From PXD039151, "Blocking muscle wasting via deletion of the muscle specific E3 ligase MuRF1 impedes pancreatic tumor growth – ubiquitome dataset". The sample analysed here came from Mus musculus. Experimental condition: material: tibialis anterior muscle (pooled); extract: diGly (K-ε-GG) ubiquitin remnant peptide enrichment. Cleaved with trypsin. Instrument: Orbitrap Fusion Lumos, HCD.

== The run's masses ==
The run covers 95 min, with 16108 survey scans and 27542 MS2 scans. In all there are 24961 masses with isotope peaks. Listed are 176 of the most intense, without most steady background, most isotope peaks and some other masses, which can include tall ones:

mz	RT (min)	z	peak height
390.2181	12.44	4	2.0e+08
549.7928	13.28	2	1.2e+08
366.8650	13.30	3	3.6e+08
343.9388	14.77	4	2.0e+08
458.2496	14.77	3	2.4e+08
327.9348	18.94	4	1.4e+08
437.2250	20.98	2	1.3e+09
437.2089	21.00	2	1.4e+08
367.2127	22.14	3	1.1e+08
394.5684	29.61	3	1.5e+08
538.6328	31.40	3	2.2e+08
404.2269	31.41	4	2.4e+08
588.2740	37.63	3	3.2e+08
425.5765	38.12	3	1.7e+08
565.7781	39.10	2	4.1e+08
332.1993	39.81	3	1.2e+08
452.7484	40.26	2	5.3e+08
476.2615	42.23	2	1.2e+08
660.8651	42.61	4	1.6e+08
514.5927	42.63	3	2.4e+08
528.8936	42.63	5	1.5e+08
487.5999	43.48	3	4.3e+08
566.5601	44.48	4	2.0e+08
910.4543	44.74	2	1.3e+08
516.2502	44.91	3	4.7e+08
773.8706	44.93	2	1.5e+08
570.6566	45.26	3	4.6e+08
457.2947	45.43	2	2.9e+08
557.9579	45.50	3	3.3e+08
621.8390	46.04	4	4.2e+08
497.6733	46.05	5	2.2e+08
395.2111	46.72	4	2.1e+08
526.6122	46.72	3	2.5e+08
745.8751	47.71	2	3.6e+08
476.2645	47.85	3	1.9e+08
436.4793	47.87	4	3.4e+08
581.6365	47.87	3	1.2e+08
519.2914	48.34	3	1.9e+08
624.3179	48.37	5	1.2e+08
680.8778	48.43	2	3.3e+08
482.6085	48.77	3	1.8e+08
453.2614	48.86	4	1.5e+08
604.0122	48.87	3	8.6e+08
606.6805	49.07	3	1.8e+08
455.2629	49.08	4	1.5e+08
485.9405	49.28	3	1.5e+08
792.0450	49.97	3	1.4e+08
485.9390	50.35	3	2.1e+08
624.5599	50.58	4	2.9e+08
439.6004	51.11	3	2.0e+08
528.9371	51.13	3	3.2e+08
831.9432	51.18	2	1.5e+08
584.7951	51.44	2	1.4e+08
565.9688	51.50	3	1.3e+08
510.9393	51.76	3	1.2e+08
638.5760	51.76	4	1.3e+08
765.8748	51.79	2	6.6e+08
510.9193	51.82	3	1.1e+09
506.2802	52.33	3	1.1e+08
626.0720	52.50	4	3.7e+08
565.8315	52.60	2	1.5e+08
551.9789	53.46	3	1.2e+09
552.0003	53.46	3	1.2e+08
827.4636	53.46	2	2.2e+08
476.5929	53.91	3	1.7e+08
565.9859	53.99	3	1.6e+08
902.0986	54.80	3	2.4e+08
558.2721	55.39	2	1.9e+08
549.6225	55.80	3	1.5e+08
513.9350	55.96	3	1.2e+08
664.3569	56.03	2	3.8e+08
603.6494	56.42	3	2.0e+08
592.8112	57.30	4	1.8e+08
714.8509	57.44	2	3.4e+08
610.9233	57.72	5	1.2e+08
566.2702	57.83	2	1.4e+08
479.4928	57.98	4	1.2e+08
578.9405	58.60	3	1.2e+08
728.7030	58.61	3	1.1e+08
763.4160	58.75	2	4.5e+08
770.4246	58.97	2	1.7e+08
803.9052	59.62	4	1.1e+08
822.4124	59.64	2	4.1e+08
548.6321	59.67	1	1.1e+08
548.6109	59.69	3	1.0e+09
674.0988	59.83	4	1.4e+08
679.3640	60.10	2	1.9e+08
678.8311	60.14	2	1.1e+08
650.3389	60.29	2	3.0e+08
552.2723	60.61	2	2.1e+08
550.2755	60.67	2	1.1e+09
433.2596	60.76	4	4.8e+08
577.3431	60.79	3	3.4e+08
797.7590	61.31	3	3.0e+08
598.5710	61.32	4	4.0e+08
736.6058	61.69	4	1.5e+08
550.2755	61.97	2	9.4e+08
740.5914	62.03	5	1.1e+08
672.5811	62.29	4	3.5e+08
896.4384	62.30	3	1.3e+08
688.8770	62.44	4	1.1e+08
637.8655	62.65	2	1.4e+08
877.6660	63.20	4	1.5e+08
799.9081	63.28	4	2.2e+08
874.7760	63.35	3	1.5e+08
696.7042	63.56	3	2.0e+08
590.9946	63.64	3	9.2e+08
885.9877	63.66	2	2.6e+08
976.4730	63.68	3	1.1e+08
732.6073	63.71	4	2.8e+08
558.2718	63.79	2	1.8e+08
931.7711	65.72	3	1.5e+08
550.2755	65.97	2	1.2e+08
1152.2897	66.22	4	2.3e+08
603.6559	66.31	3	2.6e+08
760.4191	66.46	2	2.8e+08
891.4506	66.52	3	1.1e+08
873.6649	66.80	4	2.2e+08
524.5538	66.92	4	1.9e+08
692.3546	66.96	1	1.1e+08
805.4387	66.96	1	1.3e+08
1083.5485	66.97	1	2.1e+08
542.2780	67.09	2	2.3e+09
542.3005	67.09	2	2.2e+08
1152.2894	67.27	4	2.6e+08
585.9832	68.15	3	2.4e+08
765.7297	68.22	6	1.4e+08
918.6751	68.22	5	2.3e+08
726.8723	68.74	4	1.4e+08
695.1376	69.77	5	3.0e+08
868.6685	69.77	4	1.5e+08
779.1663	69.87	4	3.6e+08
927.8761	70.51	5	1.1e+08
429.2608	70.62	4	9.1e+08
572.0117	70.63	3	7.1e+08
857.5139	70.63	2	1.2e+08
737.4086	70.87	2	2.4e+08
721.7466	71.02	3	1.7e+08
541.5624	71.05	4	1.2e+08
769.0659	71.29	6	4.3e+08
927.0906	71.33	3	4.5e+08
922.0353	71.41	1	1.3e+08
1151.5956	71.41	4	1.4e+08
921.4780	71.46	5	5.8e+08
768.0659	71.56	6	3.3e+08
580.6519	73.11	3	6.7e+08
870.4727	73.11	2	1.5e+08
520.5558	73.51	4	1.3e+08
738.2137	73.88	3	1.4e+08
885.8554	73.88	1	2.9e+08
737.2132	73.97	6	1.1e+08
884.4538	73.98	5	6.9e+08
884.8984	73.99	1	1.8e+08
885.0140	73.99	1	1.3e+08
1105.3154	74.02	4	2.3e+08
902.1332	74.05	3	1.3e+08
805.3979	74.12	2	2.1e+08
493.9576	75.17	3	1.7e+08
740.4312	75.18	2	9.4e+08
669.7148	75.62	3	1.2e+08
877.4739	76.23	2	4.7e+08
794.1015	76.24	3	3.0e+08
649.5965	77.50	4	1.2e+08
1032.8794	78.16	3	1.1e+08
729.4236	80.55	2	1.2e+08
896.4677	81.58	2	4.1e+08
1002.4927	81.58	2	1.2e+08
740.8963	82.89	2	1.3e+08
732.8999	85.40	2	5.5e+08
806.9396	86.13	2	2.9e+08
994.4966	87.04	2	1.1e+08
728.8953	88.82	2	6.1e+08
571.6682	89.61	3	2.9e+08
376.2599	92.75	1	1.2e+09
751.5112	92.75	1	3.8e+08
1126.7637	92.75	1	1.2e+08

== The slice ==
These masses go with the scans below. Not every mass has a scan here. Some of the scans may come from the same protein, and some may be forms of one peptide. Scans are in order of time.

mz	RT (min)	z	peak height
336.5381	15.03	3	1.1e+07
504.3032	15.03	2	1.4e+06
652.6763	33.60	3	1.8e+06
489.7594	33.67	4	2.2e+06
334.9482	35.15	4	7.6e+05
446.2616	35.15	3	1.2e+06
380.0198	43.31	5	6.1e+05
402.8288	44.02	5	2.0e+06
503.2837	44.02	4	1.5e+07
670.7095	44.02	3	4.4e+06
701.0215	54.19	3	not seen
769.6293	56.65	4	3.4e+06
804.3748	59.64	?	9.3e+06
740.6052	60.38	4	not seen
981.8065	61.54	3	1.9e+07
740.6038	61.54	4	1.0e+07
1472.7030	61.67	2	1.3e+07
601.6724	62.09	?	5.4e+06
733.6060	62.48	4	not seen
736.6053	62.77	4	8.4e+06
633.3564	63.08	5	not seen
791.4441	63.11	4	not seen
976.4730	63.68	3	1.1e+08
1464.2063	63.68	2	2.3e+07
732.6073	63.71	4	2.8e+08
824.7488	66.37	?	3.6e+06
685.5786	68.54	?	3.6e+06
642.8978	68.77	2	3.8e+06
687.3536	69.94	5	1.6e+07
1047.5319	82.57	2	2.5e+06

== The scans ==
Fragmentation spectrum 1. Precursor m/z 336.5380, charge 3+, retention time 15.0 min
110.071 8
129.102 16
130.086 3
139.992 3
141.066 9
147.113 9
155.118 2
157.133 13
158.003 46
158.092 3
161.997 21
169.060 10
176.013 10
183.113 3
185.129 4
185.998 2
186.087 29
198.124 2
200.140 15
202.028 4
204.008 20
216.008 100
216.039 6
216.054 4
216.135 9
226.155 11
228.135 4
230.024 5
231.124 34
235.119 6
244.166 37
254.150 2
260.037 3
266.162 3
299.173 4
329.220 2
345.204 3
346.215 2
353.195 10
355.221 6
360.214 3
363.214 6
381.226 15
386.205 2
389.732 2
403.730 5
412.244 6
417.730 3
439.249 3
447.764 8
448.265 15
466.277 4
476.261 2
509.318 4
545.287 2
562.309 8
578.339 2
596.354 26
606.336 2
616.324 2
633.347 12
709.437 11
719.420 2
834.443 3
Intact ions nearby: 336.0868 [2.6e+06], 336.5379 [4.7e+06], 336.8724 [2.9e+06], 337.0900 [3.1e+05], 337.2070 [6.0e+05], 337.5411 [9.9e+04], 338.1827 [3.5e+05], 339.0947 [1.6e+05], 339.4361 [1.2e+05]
Fragment matches:
y1	147.11
y2	244.17
y3	381.23
y4	509.32
y5	596.35
y6	709.44
y6++	355.22
y7++	412.24
y8++	447.76
b2	185.13
b3	299.17
y1-H2O	129.10
y1-NH3	130.09
y2-H2O	226.16
y3-H2O	363.21
y5-H2O	578.34
y6-H2O++	346.22
y7-NH3++	403.73
y8-NH3++	439.25
a2	157.13
int LSK	329.22
int SKH	353.20
int ANLS	386.21
int LSKH	466.28
immonium H	110.07
Suggested sequence: LANLSKHPK (confidence 99%)
From: Creatine kinase M-type (Ckm, P07310)

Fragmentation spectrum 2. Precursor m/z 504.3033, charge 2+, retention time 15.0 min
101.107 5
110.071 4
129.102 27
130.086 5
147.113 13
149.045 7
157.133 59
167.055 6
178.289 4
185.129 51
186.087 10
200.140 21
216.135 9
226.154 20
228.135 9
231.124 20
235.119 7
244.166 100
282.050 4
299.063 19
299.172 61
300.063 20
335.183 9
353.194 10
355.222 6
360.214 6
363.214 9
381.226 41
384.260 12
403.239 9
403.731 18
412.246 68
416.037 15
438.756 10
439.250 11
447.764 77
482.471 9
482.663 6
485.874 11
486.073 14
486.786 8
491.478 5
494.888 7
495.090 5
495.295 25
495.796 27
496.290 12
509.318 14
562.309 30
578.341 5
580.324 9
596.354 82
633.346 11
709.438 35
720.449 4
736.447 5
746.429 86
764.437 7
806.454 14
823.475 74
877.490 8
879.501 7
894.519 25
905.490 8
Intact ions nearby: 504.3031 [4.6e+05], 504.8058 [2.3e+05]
Same neutral mass as scan 1, in a different charge state and at about the same time. The peaks in common include that scan's y2, y3, y4, y5, y6, y6++, y7++ and y8++.
Fragment matches:
y1	147.11
y2	244.17
y3	381.23
y4	509.32
y5	596.35
y6	709.44
y6++	355.22
y7	823.48
y7++	412.25
y8	894.52
y8++	447.76
b2	185.13
b3	299.17
b7	764.44
y1-H2O	129.10
y1-NH3	130.09
y2-H2O	226.15
y3-H2O	363.21
y5-H2O	578.34
y7-NH3	806.45
y7-H2O++	403.24
y7-NH3++	403.73
y8-NH3	877.49
y8-H2O++	438.76
y8-NH3++	439.25
b7-H2O	746.43
a2	157.13
a7	736.45
parent-H2O++	495.30
parent-NH3++	495.80
int AN	186.09
int NL-CO	200.14
int SK	216.14
int NL	228.14
int HP	235.12
int SKH-H2O	335.18
int SKH	353.19
immonium K	101.11
immonium H	110.07
Suggested sequence: LANLSKHPK (confidence 99%)
From: Creatine kinase M-type (Ckm, P07310)

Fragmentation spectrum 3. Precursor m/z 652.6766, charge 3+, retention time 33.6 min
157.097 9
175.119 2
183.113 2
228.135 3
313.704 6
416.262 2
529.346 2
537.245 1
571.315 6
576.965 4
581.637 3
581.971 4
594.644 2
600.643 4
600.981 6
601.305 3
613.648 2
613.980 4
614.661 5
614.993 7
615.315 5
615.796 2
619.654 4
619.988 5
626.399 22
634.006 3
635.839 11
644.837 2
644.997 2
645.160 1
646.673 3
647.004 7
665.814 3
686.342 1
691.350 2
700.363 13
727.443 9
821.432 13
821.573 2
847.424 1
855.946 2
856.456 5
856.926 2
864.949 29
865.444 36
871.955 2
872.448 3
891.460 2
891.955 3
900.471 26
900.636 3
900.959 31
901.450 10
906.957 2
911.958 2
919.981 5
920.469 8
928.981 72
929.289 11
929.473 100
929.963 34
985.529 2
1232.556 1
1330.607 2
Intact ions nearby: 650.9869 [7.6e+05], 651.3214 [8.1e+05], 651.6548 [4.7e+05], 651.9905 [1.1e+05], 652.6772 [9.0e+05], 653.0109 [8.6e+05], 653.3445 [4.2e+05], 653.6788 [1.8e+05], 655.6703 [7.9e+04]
Fragment matches:
y1	175.12
y3	416.26
y4	529.35
y5	626.40
y5++	313.70
y6	727.44
y8	985.53
y9++	571.32
y10++	635.84
y11++	700.36
y12++	821.43
y13++	864.95
y13+++	576.97
y14++	900.47
y14+++	600.64
y15++	928.98
y15+++	619.65
b2	157.10
b3	228.14
b6	686.34
b11	1330.61
b11++	665.81
b15++	891.46
y11-H2O++	691.35
y13-H2O++	855.95
y14-NH3++	891.96
y15-H2O++	919.98
y15-NH3++	920.47
parent-H2O+++	646.67
parent-NH3+++	647.00
y14+++ M+1	600.98
y15+++ M+1	619.99
y13++ M+1	865.44
Suggested sequence: VGASK[GG]EEREETPIQLR (confidence 99%)
From: Telethonin (Tcap, O70548)

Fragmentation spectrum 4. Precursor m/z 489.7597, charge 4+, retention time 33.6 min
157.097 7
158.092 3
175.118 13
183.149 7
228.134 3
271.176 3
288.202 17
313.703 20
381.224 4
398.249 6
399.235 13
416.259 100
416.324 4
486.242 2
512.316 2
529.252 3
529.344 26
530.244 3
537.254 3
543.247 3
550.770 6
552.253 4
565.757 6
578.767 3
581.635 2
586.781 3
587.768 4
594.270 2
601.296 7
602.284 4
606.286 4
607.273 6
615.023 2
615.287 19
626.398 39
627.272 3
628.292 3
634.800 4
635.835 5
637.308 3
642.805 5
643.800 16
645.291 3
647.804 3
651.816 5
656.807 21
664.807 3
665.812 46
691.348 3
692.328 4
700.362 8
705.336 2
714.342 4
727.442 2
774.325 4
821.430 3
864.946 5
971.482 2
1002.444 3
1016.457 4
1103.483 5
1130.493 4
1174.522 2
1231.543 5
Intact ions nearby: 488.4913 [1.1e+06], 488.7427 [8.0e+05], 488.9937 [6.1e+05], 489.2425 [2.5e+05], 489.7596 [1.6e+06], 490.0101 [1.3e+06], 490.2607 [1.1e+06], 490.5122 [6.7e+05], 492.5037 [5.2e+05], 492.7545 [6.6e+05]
The same neutral mass as scan 3, in a different charge state and at about the same time. Shared peaks include scan 3's y4, y5, y5++, y6, y10++, y11++, y12++ and y13++.
Fragment matches:
y1	175.12
y2	288.20
y3	416.26
y4	529.34
y5	626.40
y5++	313.70
y6	727.44
y10++	635.84
y11++	700.36
y12++	821.43
y13++	864.95
b2	157.10
b3	228.13
b8	971.48
b8++	486.24
b9++	550.77
b10++	615.29
b11++	665.81
b12++	714.34
y1-NH3	158.09
y2-NH3	271.18
y3-H2O	398.25
y3-NH3	399.24
y4-NH3	512.32
y11-H2O++	691.35
b10-H2O++	606.29
b11-H2O++	656.81
b12-H2O++	705.34
Suggested sequence: VGASK[GG]EEREETPIQLR (confidence 99%)
From: Telethonin (Tcap, O70548)

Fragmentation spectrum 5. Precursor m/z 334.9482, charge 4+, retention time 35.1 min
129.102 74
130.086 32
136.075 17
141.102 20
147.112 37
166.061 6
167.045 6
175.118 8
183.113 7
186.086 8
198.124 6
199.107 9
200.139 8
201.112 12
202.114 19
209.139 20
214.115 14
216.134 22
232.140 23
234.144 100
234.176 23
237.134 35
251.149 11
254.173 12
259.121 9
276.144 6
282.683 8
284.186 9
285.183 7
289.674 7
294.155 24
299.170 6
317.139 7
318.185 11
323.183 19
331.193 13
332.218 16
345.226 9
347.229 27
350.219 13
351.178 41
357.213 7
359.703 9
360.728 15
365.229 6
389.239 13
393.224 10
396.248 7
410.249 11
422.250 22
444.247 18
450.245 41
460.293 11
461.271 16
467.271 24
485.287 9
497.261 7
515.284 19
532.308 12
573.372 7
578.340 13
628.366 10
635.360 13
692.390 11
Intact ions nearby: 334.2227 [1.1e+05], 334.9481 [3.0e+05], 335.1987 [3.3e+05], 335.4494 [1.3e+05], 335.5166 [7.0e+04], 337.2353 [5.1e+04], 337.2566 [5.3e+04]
Fragment matches:
y1	147.11
y2	234.14
y3	347.23
y4	461.27
y5	532.31
b3	214.12
b4	351.18
b5	450.25
b6	692.39
y1-H2O	129.10
y1-NH3	130.09
y2-H2O	216.13
y4-NH3	444.25
y5-NH3	515.28
y6-NH3	628.37
y8-NH3++	485.29
a4	323.18
a5	422.25
int GVH	294.16
int LAN	299.17
int GVHV	393.22
int VHVK[GG]	578.34
Suggested sequence: GGVHVK[GG]LANLSK (confidence 99%)
From: Creatine kinase M-type (Ckm, P07310)

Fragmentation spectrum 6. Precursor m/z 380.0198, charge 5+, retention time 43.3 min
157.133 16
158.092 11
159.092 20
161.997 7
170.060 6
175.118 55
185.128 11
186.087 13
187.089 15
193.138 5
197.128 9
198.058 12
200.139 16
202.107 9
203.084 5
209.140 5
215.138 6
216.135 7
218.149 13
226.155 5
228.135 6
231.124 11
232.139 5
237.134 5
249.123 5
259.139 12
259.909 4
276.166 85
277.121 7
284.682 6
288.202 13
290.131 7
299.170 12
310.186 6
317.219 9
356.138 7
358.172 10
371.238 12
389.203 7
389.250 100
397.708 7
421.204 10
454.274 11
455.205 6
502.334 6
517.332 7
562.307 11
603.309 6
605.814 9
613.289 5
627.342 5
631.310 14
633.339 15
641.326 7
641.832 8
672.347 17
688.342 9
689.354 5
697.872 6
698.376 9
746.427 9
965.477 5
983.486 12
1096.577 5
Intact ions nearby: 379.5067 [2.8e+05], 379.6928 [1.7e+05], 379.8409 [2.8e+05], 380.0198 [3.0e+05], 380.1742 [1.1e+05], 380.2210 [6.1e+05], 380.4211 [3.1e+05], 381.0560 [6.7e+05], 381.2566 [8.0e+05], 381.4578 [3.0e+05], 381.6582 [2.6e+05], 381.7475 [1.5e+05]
Fragment matches:
y1	175.12
y2	276.17
y3	389.25
y4	502.33
b2	185.13
b3	299.17
b12++	697.87
y1-NH3	158.09
y2-NH3	259.14
y3-H2O	371.24
b7-H2O	746.43
b12-NH3++	689.35
a2	157.13
int AN	186.09
int LT-H2O	197.13
int NL-CO	200.14
int LT	215.14
int SK	216.14
int PK	226.16
int NL	228.14
int PKFEE	631.31
b12++ M+1	698.38
Suggested sequence: LANLSKHPKFEEILTR (confidence 90%)
From: Creatine kinase M-type (Ckm, P07310)

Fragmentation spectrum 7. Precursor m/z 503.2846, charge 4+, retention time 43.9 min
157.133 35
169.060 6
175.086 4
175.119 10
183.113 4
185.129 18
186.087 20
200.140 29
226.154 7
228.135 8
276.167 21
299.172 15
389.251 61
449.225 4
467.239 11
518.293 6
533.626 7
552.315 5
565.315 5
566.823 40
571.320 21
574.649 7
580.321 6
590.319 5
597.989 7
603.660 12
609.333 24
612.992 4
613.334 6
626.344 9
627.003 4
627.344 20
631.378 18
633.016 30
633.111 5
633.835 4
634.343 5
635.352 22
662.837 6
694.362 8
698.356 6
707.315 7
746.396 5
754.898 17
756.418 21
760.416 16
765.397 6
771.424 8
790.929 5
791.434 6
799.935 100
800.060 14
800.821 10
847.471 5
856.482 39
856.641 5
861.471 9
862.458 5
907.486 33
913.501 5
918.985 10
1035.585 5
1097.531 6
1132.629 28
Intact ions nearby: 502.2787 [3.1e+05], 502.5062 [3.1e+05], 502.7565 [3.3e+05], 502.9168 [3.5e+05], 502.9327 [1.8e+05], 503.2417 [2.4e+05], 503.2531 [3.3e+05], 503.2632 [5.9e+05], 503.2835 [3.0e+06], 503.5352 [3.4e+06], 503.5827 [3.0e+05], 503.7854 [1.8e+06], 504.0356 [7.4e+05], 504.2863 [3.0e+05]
Against scan 6, the neutral mass is about 114.05 Da heavier. Shared peaks include that scan's b2, b3, y1, y2 and y3. Moved by the same mass, divided by the ion's charge: scan 6's b12++ to 754.90.
Fragment matches:
y1	175.12
y2	276.17
y3	389.25
y5	631.38
y6	760.42
y7	907.49
y8	1035.59
y8++	518.29
y9	1132.63
y9++	566.82
y10++	635.35
y11++	756.42
y12++	799.94
y12+++	533.63
y13++	856.48
y13+++	571.32
y14++	913.50
y14+++	609.33
y15+++	633.02
b2	185.13
b3	299.17
b9++	552.32
b12++	754.90
y10-H2O++	626.34
y12-H2O++	790.93
y13-H2O++	847.47
a2	157.13
int AN	186.09
int NL-CO	200.14
int PK	226.15
int NL	228.14
int SK[GG]H-H2O	449.23
int SK[GG]H	467.24
int LSK[GG]H	580.32
y12-H2O++ M+1	791.43
Suggested sequence: LANLSK[GG]HPKFEEILTR (confidence 99%)
From: Creatine kinase M-type (Ckm, P07310)

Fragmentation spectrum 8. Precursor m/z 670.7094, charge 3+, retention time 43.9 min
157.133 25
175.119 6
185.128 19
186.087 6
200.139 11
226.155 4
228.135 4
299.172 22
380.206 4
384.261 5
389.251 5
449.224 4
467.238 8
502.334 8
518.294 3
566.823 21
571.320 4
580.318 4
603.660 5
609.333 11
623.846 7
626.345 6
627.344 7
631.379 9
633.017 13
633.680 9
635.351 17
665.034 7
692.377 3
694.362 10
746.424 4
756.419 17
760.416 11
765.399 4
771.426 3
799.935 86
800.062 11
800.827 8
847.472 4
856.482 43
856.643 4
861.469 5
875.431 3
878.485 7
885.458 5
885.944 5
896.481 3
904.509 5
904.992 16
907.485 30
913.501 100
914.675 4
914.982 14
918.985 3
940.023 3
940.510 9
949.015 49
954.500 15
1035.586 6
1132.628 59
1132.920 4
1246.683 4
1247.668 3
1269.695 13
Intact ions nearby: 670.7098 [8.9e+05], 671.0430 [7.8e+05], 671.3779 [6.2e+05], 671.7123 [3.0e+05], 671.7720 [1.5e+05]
Same neutral mass as scan 7, in a different charge state and at about the same time. Recurring here: scan 7's y10++, y11++, y12++, y13++, y13+++, y14++, y14+++ and y15+++.
Fragment matches:
y1	175.12
y3	389.25
y4	502.33
y5	631.38
y6	760.42
y7	907.49
y8	1035.59
y8++	518.29
y9	1132.63
y9++	566.82
y10	1269.70
y10++	635.35
y11++	756.42
y12++	799.94
y13++	856.48
y13+++	571.32
y14++	913.50
y14+++	609.33
y15++	949.02
y15+++	633.02
b2	185.13
b3	299.17
b7	878.49
y10-H2O++	626.35
y13-H2O++	847.47
y14-NH3++	904.99
y15-H2O++	940.02
y15-NH3++	940.51
b7-NH3	861.47
a2	157.13
parent-NH3+++	665.03
int AN	186.09
int NL-CO	200.14
int PK	226.16
int NL	228.14
int K[GG]H	380.21
int SK[GG]H-H2O	449.22
int SK[GG]H	467.24
int LSK[GG]H	580.32
Suggested sequence: LANLSK[GG]HPKFEEILTR (confidence 99%)
From: Creatine kinase M-type (Ckm, P07310)

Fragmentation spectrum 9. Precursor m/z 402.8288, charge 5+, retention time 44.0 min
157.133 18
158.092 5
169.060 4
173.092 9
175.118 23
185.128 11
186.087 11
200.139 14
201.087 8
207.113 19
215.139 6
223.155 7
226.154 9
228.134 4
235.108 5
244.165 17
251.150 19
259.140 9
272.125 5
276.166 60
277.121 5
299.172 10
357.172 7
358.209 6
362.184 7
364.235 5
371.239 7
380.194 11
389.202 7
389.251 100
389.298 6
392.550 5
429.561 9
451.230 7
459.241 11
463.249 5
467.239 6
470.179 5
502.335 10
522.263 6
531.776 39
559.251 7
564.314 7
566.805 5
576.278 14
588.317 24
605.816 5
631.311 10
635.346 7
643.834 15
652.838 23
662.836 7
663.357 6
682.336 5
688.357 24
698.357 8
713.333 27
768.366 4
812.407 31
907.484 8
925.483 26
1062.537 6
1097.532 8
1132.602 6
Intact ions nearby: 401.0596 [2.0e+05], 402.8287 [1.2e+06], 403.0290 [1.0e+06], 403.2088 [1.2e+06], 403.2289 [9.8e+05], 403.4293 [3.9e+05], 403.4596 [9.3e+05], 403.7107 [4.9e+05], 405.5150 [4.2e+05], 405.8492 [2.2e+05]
The same neutral mass as scan 8, in a different charge state and at about the same time. The peaks in common include that scan's b2, b3, y1, y3, y4, y7 and y10++.
Fragment matches:
y1	175.12
y2	276.17
y3	389.25
y4	502.34
y7	907.48
y10++	635.35
b2	185.13
b3	299.17
y1-NH3	158.09
y2-NH3	259.14
y3-H2O	371.24
a2	157.13
int SK[GG]H	467.24
int PKFEE	631.31
Suggested sequence: LANLSK[GG]HPKFEEILTR (confidence 70%); or LANLSKHPK[GG]FEEILTR (confidence 30%)
From: Creatine kinase M-type (Ckm, P07310)

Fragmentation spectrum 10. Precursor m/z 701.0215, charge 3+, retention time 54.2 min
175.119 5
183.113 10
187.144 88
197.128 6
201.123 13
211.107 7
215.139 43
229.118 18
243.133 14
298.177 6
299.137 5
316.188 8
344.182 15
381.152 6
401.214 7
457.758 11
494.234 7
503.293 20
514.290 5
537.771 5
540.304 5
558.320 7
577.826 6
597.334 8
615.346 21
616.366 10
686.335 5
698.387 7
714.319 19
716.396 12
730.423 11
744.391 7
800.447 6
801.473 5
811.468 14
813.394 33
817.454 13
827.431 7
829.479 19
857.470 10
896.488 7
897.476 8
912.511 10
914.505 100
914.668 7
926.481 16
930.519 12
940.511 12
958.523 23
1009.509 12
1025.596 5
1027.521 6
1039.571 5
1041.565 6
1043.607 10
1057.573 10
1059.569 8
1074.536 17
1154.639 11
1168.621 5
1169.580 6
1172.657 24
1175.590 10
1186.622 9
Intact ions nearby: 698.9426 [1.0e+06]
Fragment matches:
y1	175.12
y5	503.29
y6	616.37
y7	730.42
y8	817.45
y9	914.51
y9++	457.76
y10	1074.54
y10++	537.77
y11	1175.59
b3	381.15
b4	494.23
b6	714.32
b7	813.39
b8	926.48
b9	1027.52
b12++	686.34
y9-H2O	896.49
y9-NH3	897.48
b9-H2O	1009.51
int PSN	299.14
Suggested sequence: NEHLGYVLTC[Carbamidomethyl]PSNLGTGLR (confidence 99%)
From: Creatine kinase M-type (Ckm, P07310)

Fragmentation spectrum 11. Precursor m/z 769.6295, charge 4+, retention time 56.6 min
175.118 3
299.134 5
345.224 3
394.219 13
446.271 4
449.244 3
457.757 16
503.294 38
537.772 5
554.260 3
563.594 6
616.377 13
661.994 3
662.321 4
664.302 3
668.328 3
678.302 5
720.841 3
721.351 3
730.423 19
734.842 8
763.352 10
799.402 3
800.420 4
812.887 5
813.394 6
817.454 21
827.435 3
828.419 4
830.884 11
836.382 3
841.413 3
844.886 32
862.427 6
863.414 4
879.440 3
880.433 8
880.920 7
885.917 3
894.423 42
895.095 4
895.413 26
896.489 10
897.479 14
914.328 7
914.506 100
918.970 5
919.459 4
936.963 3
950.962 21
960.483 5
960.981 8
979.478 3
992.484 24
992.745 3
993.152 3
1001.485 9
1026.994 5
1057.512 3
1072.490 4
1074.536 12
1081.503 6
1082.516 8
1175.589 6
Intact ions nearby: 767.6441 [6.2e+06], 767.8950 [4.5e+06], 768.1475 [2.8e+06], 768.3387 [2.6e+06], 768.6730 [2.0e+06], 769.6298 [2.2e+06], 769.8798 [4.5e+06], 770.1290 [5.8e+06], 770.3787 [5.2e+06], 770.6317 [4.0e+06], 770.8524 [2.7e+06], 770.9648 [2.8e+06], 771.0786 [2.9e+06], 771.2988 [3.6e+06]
Compared with scan 10, this peptide measures about 974.45 Da heavier. The peaks in common include that scan's y6, y7, y8, y9, y9++, y10, y10++ and y11.
Fragment matches:
y1	175.12
y3	345.22
y4	446.27
y5	503.29
y6	616.38
y7	730.42
y8	817.45
y9	914.51
y9++	457.76
y10	1074.54
y10++	537.77
y11	1175.59
y21+++	813.39
b4	394.22
b11++	678.30
b12++	734.84
b13++	763.35
b14++	844.89
b14+++	563.59
b15++	894.42
b16++	950.96
b17++	1001.49
b18++	1081.50
y8-NH3	800.42
y9-H2O	896.49
y9-NH3	897.48
y9-NH3++	449.24
y10-NH3	1057.51
b17-H2O++	992.48
b18-H2O++	1072.49
int PSN	299.13
Suggested sequence: KAGHPFM[Oxidation]W[Trp->Kynurenin]NEHLGYVLTC[Carbamidomethyl]PSNLGTGLR (confidence 70%); or KAGHP[Oxidation]FMW[Trp->Kynurenin]NEHLGYVLTC[Carbamidomethyl]PSNLGTGLR (confidence 10%)
From: Creatine kinase M-type (Ckm, P07310), if the peptide is right

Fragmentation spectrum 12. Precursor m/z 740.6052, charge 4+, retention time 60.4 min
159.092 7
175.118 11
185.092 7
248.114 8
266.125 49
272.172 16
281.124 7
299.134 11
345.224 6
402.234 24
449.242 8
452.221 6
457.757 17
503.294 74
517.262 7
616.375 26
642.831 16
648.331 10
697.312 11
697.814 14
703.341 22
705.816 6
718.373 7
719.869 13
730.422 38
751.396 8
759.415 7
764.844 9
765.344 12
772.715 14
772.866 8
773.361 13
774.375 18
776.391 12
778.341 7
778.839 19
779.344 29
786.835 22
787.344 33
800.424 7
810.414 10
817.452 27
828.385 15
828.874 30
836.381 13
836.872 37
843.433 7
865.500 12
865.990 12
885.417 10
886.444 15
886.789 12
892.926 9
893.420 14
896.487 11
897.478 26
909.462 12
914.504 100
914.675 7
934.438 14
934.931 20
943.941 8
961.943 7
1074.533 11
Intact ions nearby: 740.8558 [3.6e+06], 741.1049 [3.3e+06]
Fragment matches:
y1	175.12
y3	345.22
y5	503.29
y6	616.38
y7	730.42
y8	817.45
y9	914.50
y9++	457.76
y10	1074.53
b3	266.13
b13++	786.84
b14++	836.38
b15++	892.93
y8-NH3	800.42
y9-H2O	896.49
y9-NH3	897.48
y9-NH3++	449.24
b3-H2O	248.11
b16-H2O++	934.44
b16-NH3++	934.93
int PS	185.09
int PSN-H2O	281.12
int PSN	299.13
immonium W	159.09
b13++ M+1	787.34
b15++ M+1	893.42
Suggested sequence: AGHP[Oxidation]FM[Oxidation]WNEHLGYVLTC[Carbamidomethyl]PSNLGTGLR (confidence 15%); or AGHPFM[Oxidation]W[Oxidation]NEHLGYVLTC[Carbamidomethyl]PSNLGTGLR (confidence 10%)
From: Creatine kinase M-type (Ckm, P07310), if the peptide is right

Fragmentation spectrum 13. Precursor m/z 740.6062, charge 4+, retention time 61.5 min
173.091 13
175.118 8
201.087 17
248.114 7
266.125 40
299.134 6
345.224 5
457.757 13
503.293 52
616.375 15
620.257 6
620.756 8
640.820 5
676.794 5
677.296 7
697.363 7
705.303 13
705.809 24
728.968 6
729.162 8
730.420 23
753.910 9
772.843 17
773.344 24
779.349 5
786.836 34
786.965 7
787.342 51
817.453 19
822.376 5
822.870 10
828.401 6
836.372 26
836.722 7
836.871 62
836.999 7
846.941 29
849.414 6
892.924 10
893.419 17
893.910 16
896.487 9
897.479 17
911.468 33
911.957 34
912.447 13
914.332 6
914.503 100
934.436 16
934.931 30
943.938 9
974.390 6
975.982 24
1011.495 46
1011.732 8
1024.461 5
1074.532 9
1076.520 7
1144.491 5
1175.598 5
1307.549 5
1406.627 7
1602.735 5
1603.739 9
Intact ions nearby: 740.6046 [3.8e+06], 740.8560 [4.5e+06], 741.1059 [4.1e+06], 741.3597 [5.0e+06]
Fragment matches:
y1	175.12
y3	345.22
y5	503.29
y6	616.38
y7	730.42
y8	817.45
y9	914.50
y9++	457.76
y10	1074.53
b3	266.13
b10++	620.26
b11++	676.79
b12++	705.30
b13++	786.84
b14++	836.37
b15++	892.92
y9-H2O	896.49
y9-NH3	897.48
b3-H2O	248.11
b16-H2O++	934.44
b16-NH3++	934.93
int PSN	299.13
b10++ M+1	620.76
b11++ M+1	677.30
b13++ M+1	787.34
b15++ M+1	893.42
Suggested sequence: AGHP[Oxidation]FM[Oxidation]WNEHLGYVLTC[Carbamidomethyl]PSNLGTGLR (confidence 35%); or AGHPFM[Oxidation]W[Oxidation]NEHLGYVLTC[Carbamidomethyl]PSNLGTGLR (confidence 25%); or AGHP[Oxidation]FMW[Oxidation]NEHLGYVLTC[Carbamidomethyl]PSNLGTGLR (confidence 5%)
From: Creatine kinase M-type (Ckm, P07310), if the peptide is right

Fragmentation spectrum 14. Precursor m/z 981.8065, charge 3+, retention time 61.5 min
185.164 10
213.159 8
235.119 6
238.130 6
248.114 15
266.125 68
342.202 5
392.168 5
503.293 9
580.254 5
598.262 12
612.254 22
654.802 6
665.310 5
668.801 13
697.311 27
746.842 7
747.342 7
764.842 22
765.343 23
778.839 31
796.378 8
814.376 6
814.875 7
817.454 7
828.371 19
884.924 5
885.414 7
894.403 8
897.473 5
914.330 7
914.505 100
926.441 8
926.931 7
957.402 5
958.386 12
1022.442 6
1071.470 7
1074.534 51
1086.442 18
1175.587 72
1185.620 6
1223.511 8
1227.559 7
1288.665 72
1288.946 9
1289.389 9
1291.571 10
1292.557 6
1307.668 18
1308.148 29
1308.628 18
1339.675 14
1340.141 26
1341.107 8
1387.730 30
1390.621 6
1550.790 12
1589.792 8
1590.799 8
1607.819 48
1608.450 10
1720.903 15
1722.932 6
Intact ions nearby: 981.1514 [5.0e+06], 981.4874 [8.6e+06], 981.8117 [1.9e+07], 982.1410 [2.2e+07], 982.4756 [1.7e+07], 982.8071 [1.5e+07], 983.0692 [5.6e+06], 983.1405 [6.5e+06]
Compared with scan 10, this peptide measures about 842.36 Da heavier. Shared peaks include scan 10's y5, y8, y9, y10 and y11. Shifted by that mass: scan 10's b3 to 1223.51 (b10 here).
Fragment matches:
y5	503.29
y8	817.45
y9	914.51
y10	1074.53
y11	1175.59
y12	1288.67
y13	1387.73
y14	1550.79
y15	1607.82
y16	1720.90
b3	266.13
b8	957.40
b9	1086.44
b10	1223.51
b10++	612.25
b11++	668.80
b12++	697.31
b13++	778.84
b14++	828.37
b15++	884.92
y9-NH3	897.47
y15-H2O	1589.79
y15-NH3	1590.80
b3-H2O	248.11
b9-CH4SO	1022.44
b16-H2O++	926.44
b16-NH3++	926.93
b23-NH3++	1291.57
a3	238.13
int VL-CO	185.16
int VL	213.16
int HP	235.12
Suggested sequence: AGHPFM[Oxidation]WNEHLGYVLTC[Carbamidomethyl]PSNLGTGLR (confidence 99%)
From: Creatine kinase M-type (Ckm, P07310)

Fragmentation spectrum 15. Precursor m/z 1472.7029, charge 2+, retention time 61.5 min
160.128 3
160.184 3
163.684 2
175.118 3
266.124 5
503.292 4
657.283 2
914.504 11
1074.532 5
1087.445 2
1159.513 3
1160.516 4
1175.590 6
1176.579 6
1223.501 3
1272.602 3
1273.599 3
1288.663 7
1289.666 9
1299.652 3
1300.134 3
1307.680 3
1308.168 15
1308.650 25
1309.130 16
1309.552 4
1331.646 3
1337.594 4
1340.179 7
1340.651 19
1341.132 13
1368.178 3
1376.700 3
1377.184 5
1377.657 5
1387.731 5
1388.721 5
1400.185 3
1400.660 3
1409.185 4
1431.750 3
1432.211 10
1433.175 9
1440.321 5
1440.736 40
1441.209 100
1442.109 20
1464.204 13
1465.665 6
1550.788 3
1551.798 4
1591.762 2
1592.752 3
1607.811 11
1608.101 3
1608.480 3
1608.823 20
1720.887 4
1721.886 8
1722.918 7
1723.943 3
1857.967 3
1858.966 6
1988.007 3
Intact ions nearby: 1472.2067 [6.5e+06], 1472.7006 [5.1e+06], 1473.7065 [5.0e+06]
Fragment matches:
y1	175.12
y5	503.29
y9	914.50
y10	1074.53
y11	1175.59
y12	1288.66
y13	1387.73
y14	1550.79
y15	1607.81
y16	1720.89
y17	1857.97
b3	266.12
b6	657.28
b10	1223.50
y12 M+1	1289.67
y14 M+1	1551.80
y15 M+1	1608.82
y16 M+1	1721.89
y17 M+1	1858.97
Suggested sequence: AGHPFM[Oxidation]WNEHLGYVLTC[Carbamidomethyl]PSNLGTGLR selected as M+1 (confidence 80%)
From: Creatine kinase M-type (Ckm, P07310), if the peptide is right

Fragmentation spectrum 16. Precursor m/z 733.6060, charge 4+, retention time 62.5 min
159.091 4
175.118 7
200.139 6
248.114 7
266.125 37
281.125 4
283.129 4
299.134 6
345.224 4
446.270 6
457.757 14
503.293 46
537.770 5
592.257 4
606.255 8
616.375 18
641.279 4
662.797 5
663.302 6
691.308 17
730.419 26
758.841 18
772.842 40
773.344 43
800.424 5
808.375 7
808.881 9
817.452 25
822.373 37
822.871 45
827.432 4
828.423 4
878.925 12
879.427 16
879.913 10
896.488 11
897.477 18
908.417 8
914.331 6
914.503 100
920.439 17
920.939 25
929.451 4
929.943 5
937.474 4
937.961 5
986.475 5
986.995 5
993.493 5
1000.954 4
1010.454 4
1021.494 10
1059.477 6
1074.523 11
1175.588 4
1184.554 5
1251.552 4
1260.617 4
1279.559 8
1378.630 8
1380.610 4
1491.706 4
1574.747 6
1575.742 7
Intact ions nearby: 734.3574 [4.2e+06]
Compared with scan 14, this peptide measures about 12.00 Da lighter. Shared peaks include that scan's b3, y5, y8, y9, y10 and y11. Shifted by that mass, divided by the ion's charge: that scan's b10++ to 606.26, b11++ to 662.80, b12++ to 691.31, b13++ to 772.84, b14++ to 822.37.
Fragment matches:
y1	175.12
y3	345.22
y4	446.27
y5	503.29
y6	616.38
y7	730.42
y8	817.45
y9	914.50
y9++	457.76
y10	1074.52
y10++	537.77
y11	1175.59
b3	266.13
b6	641.28
b10++	606.26
b11++	662.80
b12++	691.31
b13++	772.84
b14++	822.37
b15++	878.93
b16++	929.45
y8-NH3	800.42
y9-H2O	896.49
y9-NH3	897.48
b3-H2O	248.11
b16-H2O++	920.44
b16-NH3++	920.94
b17-NH3++	1000.95
int PSN-H2O	281.13
int PSN	299.13
immonium W	159.09
b11++ M+1	663.30
b13++ M+1	773.34
b14++ M+1	822.87
b15++ M+1	879.43
Suggested sequence: AGHPFMW[Trp->Kynurenin]NEHLGYVLTC[Carbamidomethyl]PSNLGTGLR (confidence 85%)
From: Creatine kinase M-type (Ckm, P07310)

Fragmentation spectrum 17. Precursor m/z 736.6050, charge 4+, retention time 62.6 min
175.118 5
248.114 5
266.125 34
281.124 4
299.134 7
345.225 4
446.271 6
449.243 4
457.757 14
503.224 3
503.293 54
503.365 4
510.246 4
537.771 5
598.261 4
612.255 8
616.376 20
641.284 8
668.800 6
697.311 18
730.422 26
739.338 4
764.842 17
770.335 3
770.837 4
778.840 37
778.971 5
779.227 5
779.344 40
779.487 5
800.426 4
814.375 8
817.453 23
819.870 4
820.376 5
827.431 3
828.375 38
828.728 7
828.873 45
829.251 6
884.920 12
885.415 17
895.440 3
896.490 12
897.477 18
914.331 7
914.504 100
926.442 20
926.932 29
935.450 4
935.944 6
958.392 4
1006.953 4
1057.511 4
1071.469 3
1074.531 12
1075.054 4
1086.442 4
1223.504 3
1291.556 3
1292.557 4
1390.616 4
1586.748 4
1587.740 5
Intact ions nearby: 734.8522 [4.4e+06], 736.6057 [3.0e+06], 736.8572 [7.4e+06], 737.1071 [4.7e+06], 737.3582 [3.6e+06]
Same neutral mass as scan 14, at another charge. Recurring here: that scan's b12++, b13++, b14++, b15++, y5, y8, y9 and y10.
Fragment matches:
y1	175.12
y3	345.23
y4	446.27
y5	503.29
y6	616.38
y7	730.42
y8	817.45
y9	914.50
y9++	457.76
y10	1074.53
y10++	537.77
b3	266.13
b5	510.25
b9	1086.44
b10	1223.50
b10++	612.26
b11++	668.80
b12++	697.31
b13++	778.84
b14++	828.38
b15++	884.92
b16++	935.45
b21+++	814.38
y8-NH3	800.43
y9-H2O	896.49
y9-NH3	897.48
y9-NH3++	449.24
y10-NH3	1057.51
b3-H2O	248.11
b13-NH3++	770.34
b14-NH3++	819.87
b16-H2O++	926.44
b16-NH3++	926.93
b17-NH3++	1006.95
int PSN-H2O	281.12
int PSN	299.13
b13-NH3++ M+1	770.84
b13++ M+1	779.34
b14-NH3++ M+1	820.38
b14++ M+1	828.87
b15++ M+1	885.42
b16++ M+1	935.94
Suggested sequence: AGHPFM[Oxidation]WNEHLGYVLTC[Carbamidomethyl]PSNLGTGLR (confidence 95%)
From: Creatine kinase M-type (Ckm, P07310)

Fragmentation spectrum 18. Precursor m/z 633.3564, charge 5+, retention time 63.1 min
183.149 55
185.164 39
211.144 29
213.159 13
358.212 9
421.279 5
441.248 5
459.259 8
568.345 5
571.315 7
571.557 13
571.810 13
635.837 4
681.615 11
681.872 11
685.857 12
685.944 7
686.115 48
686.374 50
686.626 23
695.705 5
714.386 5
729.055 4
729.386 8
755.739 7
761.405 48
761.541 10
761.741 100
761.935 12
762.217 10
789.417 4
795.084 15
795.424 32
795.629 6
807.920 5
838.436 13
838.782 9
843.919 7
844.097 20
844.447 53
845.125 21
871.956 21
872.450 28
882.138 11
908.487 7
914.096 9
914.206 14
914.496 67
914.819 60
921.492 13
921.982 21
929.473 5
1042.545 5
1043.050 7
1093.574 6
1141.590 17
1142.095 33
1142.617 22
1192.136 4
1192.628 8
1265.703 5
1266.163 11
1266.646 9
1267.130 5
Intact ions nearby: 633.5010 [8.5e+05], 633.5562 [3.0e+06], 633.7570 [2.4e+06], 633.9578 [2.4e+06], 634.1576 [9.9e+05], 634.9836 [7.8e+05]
Fragment matches:
y9++	571.32
y10++	635.84
y13++	807.92
y15++	871.96
y16++	921.49
y17++	1042.55
y18+++	729.06
y19++	1141.59
y19+++	761.41
y20++	1192.14
y20+++	795.08
y21+++	844.10
b2	213.16
a2	185.16
y18+++ M+1	729.39
y19+++ M+1	761.74
y20+++ M+1	795.42
y17++ M+1	1043.05
y19++ M+1	1142.10
y20++ M+1	1192.63
Suggested sequence: VLPLPIFTPTK[GG]VGASKEEREETPIQLR (confidence 90%)
From: Telethonin (Tcap, O70548)

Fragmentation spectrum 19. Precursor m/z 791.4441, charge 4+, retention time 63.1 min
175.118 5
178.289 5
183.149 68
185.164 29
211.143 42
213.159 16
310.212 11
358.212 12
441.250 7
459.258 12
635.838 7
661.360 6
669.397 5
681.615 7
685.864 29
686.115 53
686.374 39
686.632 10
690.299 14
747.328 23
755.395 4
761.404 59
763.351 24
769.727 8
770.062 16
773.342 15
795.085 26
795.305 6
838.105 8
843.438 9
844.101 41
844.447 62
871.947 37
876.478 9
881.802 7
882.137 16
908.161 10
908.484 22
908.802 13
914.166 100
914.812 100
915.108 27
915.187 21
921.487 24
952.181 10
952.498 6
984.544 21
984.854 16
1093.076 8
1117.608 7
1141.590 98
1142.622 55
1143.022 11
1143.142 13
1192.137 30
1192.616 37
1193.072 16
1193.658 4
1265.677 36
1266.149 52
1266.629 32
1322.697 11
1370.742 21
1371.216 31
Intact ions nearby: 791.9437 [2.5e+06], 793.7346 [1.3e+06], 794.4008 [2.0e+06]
Same neutral mass as scan 18, in a different charge state and at about the same time. Shared peaks include scan 18's y10++, y15++, y16++, y19++, y19+++, y20++, y20+++ and y21+++.
Fragment matches:
y1	175.12
y10++	635.84
y14++	843.44
y15++	871.95
y16++	921.49
y18++	1093.08
y19++	1141.59
y19+++	761.40
y20++	1192.14
y20+++	795.09
y21++	1265.68
y21+++	844.10
y22+++	881.80
y23++	1370.74
y23+++	914.17
b2	213.16
b3	310.21
y12-H2O++	755.40
a2	185.16
int PIF	358.21
int PIFT	459.26
int PLPIFT	669.40
y22+++ M+1	882.14
Suggested sequence: VLPLPIFTPTK[GG]VGASKEEREETPIQLR (confidence 99%)
From: Telethonin (Tcap, O70548)

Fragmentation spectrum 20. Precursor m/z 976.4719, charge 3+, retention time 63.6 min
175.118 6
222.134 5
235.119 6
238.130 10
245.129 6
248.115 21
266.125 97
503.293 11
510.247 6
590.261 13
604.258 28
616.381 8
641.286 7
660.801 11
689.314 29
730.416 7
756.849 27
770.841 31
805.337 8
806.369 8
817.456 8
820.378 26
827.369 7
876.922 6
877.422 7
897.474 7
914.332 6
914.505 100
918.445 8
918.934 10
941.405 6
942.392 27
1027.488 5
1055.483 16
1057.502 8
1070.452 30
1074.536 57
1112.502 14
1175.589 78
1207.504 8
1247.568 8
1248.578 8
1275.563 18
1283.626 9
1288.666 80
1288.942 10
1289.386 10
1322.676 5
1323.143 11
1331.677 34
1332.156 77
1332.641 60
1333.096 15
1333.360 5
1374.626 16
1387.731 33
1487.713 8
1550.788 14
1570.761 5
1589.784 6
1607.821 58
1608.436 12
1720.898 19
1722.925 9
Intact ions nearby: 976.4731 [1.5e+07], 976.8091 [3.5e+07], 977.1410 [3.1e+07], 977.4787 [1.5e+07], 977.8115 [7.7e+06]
Compared with scan 16, the neutral mass is about 4.00 Da lighter. Shared peaks include that scan's y1, y5, y6, y7, y8, y9, y10 and y11. Shifted by that mass, divided by the ion's charge: scan 16's b10++ to 604.26, b11++ to 660.80, b12++ to 689.31, b13++ to 770.84, b14++ to 820.38.
Fragment matches:
y1	175.12
y5	503.29
y6	616.38
y7	730.42
y8	817.46
y9	914.51
y10	1074.54
y11	1175.59
y12	1288.67
y13	1387.73
y14	1550.79
y15	1607.82
y16	1720.90
b3	266.13
b5	510.25
b6	641.29
b7	827.37
b8	941.41
b9	1070.45
b10	1207.50
b10++	604.26
b11++	660.80
b12++	689.31
b13++	770.84
b14++	820.38
b15++	876.92
y9-NH3	897.47
y10-NH3	1057.50
y15-H2O	1589.78
y23-NH3++	1323.14
b3-H2O	248.12
b16-H2O++	918.45
b16-NH3++	918.93
a3	238.13
int HP	235.12
int PF	245.13
int PFMWNE	805.34
b15++ M+1	877.42
Suggested sequence: AGHPFMWNEHLGYVLTC[Carbamidomethyl]PSNLGTGLR (confidence 99%)
From: Creatine kinase M-type (Ckm, P07310)

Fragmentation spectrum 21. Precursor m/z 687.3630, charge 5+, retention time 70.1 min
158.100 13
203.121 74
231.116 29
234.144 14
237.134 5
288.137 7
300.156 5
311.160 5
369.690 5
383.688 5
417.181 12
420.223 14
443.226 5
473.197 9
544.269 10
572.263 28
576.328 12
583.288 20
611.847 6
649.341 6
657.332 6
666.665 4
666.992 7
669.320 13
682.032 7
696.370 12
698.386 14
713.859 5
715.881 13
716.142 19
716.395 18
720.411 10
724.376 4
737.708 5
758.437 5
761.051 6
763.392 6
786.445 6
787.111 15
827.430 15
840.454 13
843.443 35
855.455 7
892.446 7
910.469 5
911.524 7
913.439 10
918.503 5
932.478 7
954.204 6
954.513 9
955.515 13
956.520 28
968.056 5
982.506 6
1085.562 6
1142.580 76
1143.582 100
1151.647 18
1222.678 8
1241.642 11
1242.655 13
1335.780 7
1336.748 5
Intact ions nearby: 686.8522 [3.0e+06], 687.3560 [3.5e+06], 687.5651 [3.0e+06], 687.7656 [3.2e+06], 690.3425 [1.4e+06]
Fragment matches:
y2	234.14
y6	698.39
y7	827.43
y8	955.52
y10	1151.65
y10++	576.33
y11	1222.68
y11++	611.85
y12	1335.78
y14++	786.45
y16++	911.52
y17++	968.06
y19+++	720.41
y21+++	787.11
y22+++	840.45
b4	473.20
b5	572.26
b6	669.32
b7++	383.69
b8	913.44
b15+++	583.29
b17+++	666.67
b20+++	761.05
a5	544.27
y8 M+1	956.52
Suggested sequence: MGFHVPPFC[Carbamidomethyl]SISHLHLHVIAPVKEFGFLSK selected as M+1 (confidence 99%)
From: Adenosine 5'-monophosphoramidase HINT3 (Hint3, Q9CPS6)

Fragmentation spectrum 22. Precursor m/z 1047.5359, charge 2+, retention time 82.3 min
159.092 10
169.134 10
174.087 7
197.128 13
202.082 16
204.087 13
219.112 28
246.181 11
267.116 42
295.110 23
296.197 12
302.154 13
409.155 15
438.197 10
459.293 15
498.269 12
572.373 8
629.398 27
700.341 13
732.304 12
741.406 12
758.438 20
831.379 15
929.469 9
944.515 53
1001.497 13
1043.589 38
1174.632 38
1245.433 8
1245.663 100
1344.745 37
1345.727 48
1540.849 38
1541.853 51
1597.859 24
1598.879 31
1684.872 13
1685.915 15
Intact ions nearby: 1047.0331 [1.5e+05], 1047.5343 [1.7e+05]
Fragment matches: -
Suggested sequence: no confident match
A peptide near this m/z would explain some peaks: YMNSGPVVAMVWEGLNVVK [z=2] - y2 246.18, b2 295.11, b3 409.16, y4 459.29, y5 572.37, y6 629.40, y7 758.44, y8 944.52, y9 1043.59, y10 1174.63, y11 1245.66, y14 1540.85

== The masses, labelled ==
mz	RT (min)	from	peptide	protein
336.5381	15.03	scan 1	LANLSKHPK	Ckm
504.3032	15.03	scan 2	LANLSKHPK	Ckm
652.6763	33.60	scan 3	VGASK[GG]EEREETPIQLR	Tcap
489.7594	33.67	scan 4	VGASK[GG]EEREETPIQLR	Tcap
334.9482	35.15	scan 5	GGVHVK[GG]LANLSK	Ckm
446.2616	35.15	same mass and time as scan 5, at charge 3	GGVHVK[GG]LANLSK	Ckm
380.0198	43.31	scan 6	LANLSKHPKFEEILTR	Ckm
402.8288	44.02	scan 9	LANLSK[GG]HPKFEEILTR (site uncertain)	Ckm
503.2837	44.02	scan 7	LANLSK[GG]HPKFEEILTR	Ckm
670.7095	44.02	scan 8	LANLSK[GG]HPKFEEILTR	Ckm
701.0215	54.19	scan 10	NEHLGYVLTC[Carbamidomethyl]PSNLGTGLR	Ckm
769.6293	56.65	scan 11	KAGHPFM[Oxidation]W[Trp->Kynurenin]NEHLGYVLTC[Carbamidomethyl]PSNLGTGLR (uncertain)	Ckm, if the peptide is right
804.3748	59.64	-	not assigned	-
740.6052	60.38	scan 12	AGHP[Oxidation]FM[Oxidation]WNEHLGYVLTC[Carbamidomethyl]PSNLGTGLR (only a guess)	Ckm, if the peptide is right
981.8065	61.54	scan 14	AGHPFM[Oxidation]WNEHLGYVLTC[Carbamidomethyl]PSNLGTGLR	Ckm
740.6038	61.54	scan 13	AGHP[Oxidation]FM[Oxidation]WNEHLGYVLTC[Carbamidomethyl]PSNLGTGLR (only a guess)	Ckm, if the peptide is right
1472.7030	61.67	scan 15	AGHPFM[Oxidation]WNEHLGYVLTC[Carbamidomethyl]PSNLGTGLR selected as M+1 (uncertain)	Ckm, if the peptide is right
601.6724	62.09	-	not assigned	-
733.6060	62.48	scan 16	AGHPFMW[Trp->Kynurenin]NEHLGYVLTC[Carbamidomethyl]PSNLGTGLR	Ckm
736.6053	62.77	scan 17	AGHPFM[Oxidation]WNEHLGYVLTC[Carbamidomethyl]PSNLGTGLR	Ckm
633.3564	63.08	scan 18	VLPLPIFTPTK[GG]VGASKEEREETPIQLR	Tcap
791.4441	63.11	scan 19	VLPLPIFTPTK[GG]VGASKEEREETPIQLR	Tcap
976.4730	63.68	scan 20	AGHPFMWNEHLGYVLTC[Carbamidomethyl]PSNLGTGLR	Ckm
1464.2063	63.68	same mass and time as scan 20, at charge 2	AGHPFMWNEHLGYVLTC[Carbamidomethyl]PSNLGTGLR	Ckm
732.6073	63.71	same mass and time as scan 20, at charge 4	AGHPFMWNEHLGYVLTC[Carbamidomethyl]PSNLGTGLR	Ckm
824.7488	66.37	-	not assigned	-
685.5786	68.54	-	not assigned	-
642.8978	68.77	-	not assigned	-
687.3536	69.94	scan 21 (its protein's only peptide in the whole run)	MGFHVPPFC[Carbamidomethyl]SISHLHLHVIAPVKEFGFLSK selected as M+1	Hint3 (rests on one peptide)
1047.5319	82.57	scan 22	not assigned	-

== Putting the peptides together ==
- Scans 1, 2, 5, 6, 7, 8, 9, 10, 14, 16, 17 and 20: 5 peptides of Creatine kinase M-type (Ckm, P07310). These scans cover residues 267-314 of its 381 residues. Scans 11, 12, 13 and 15 may belong here too.
- Scans 3, 4, 18 and 19: 2 peptides of Telethonin (Tcap, O70548). These scans cover residues 88-114 of its 167 residues.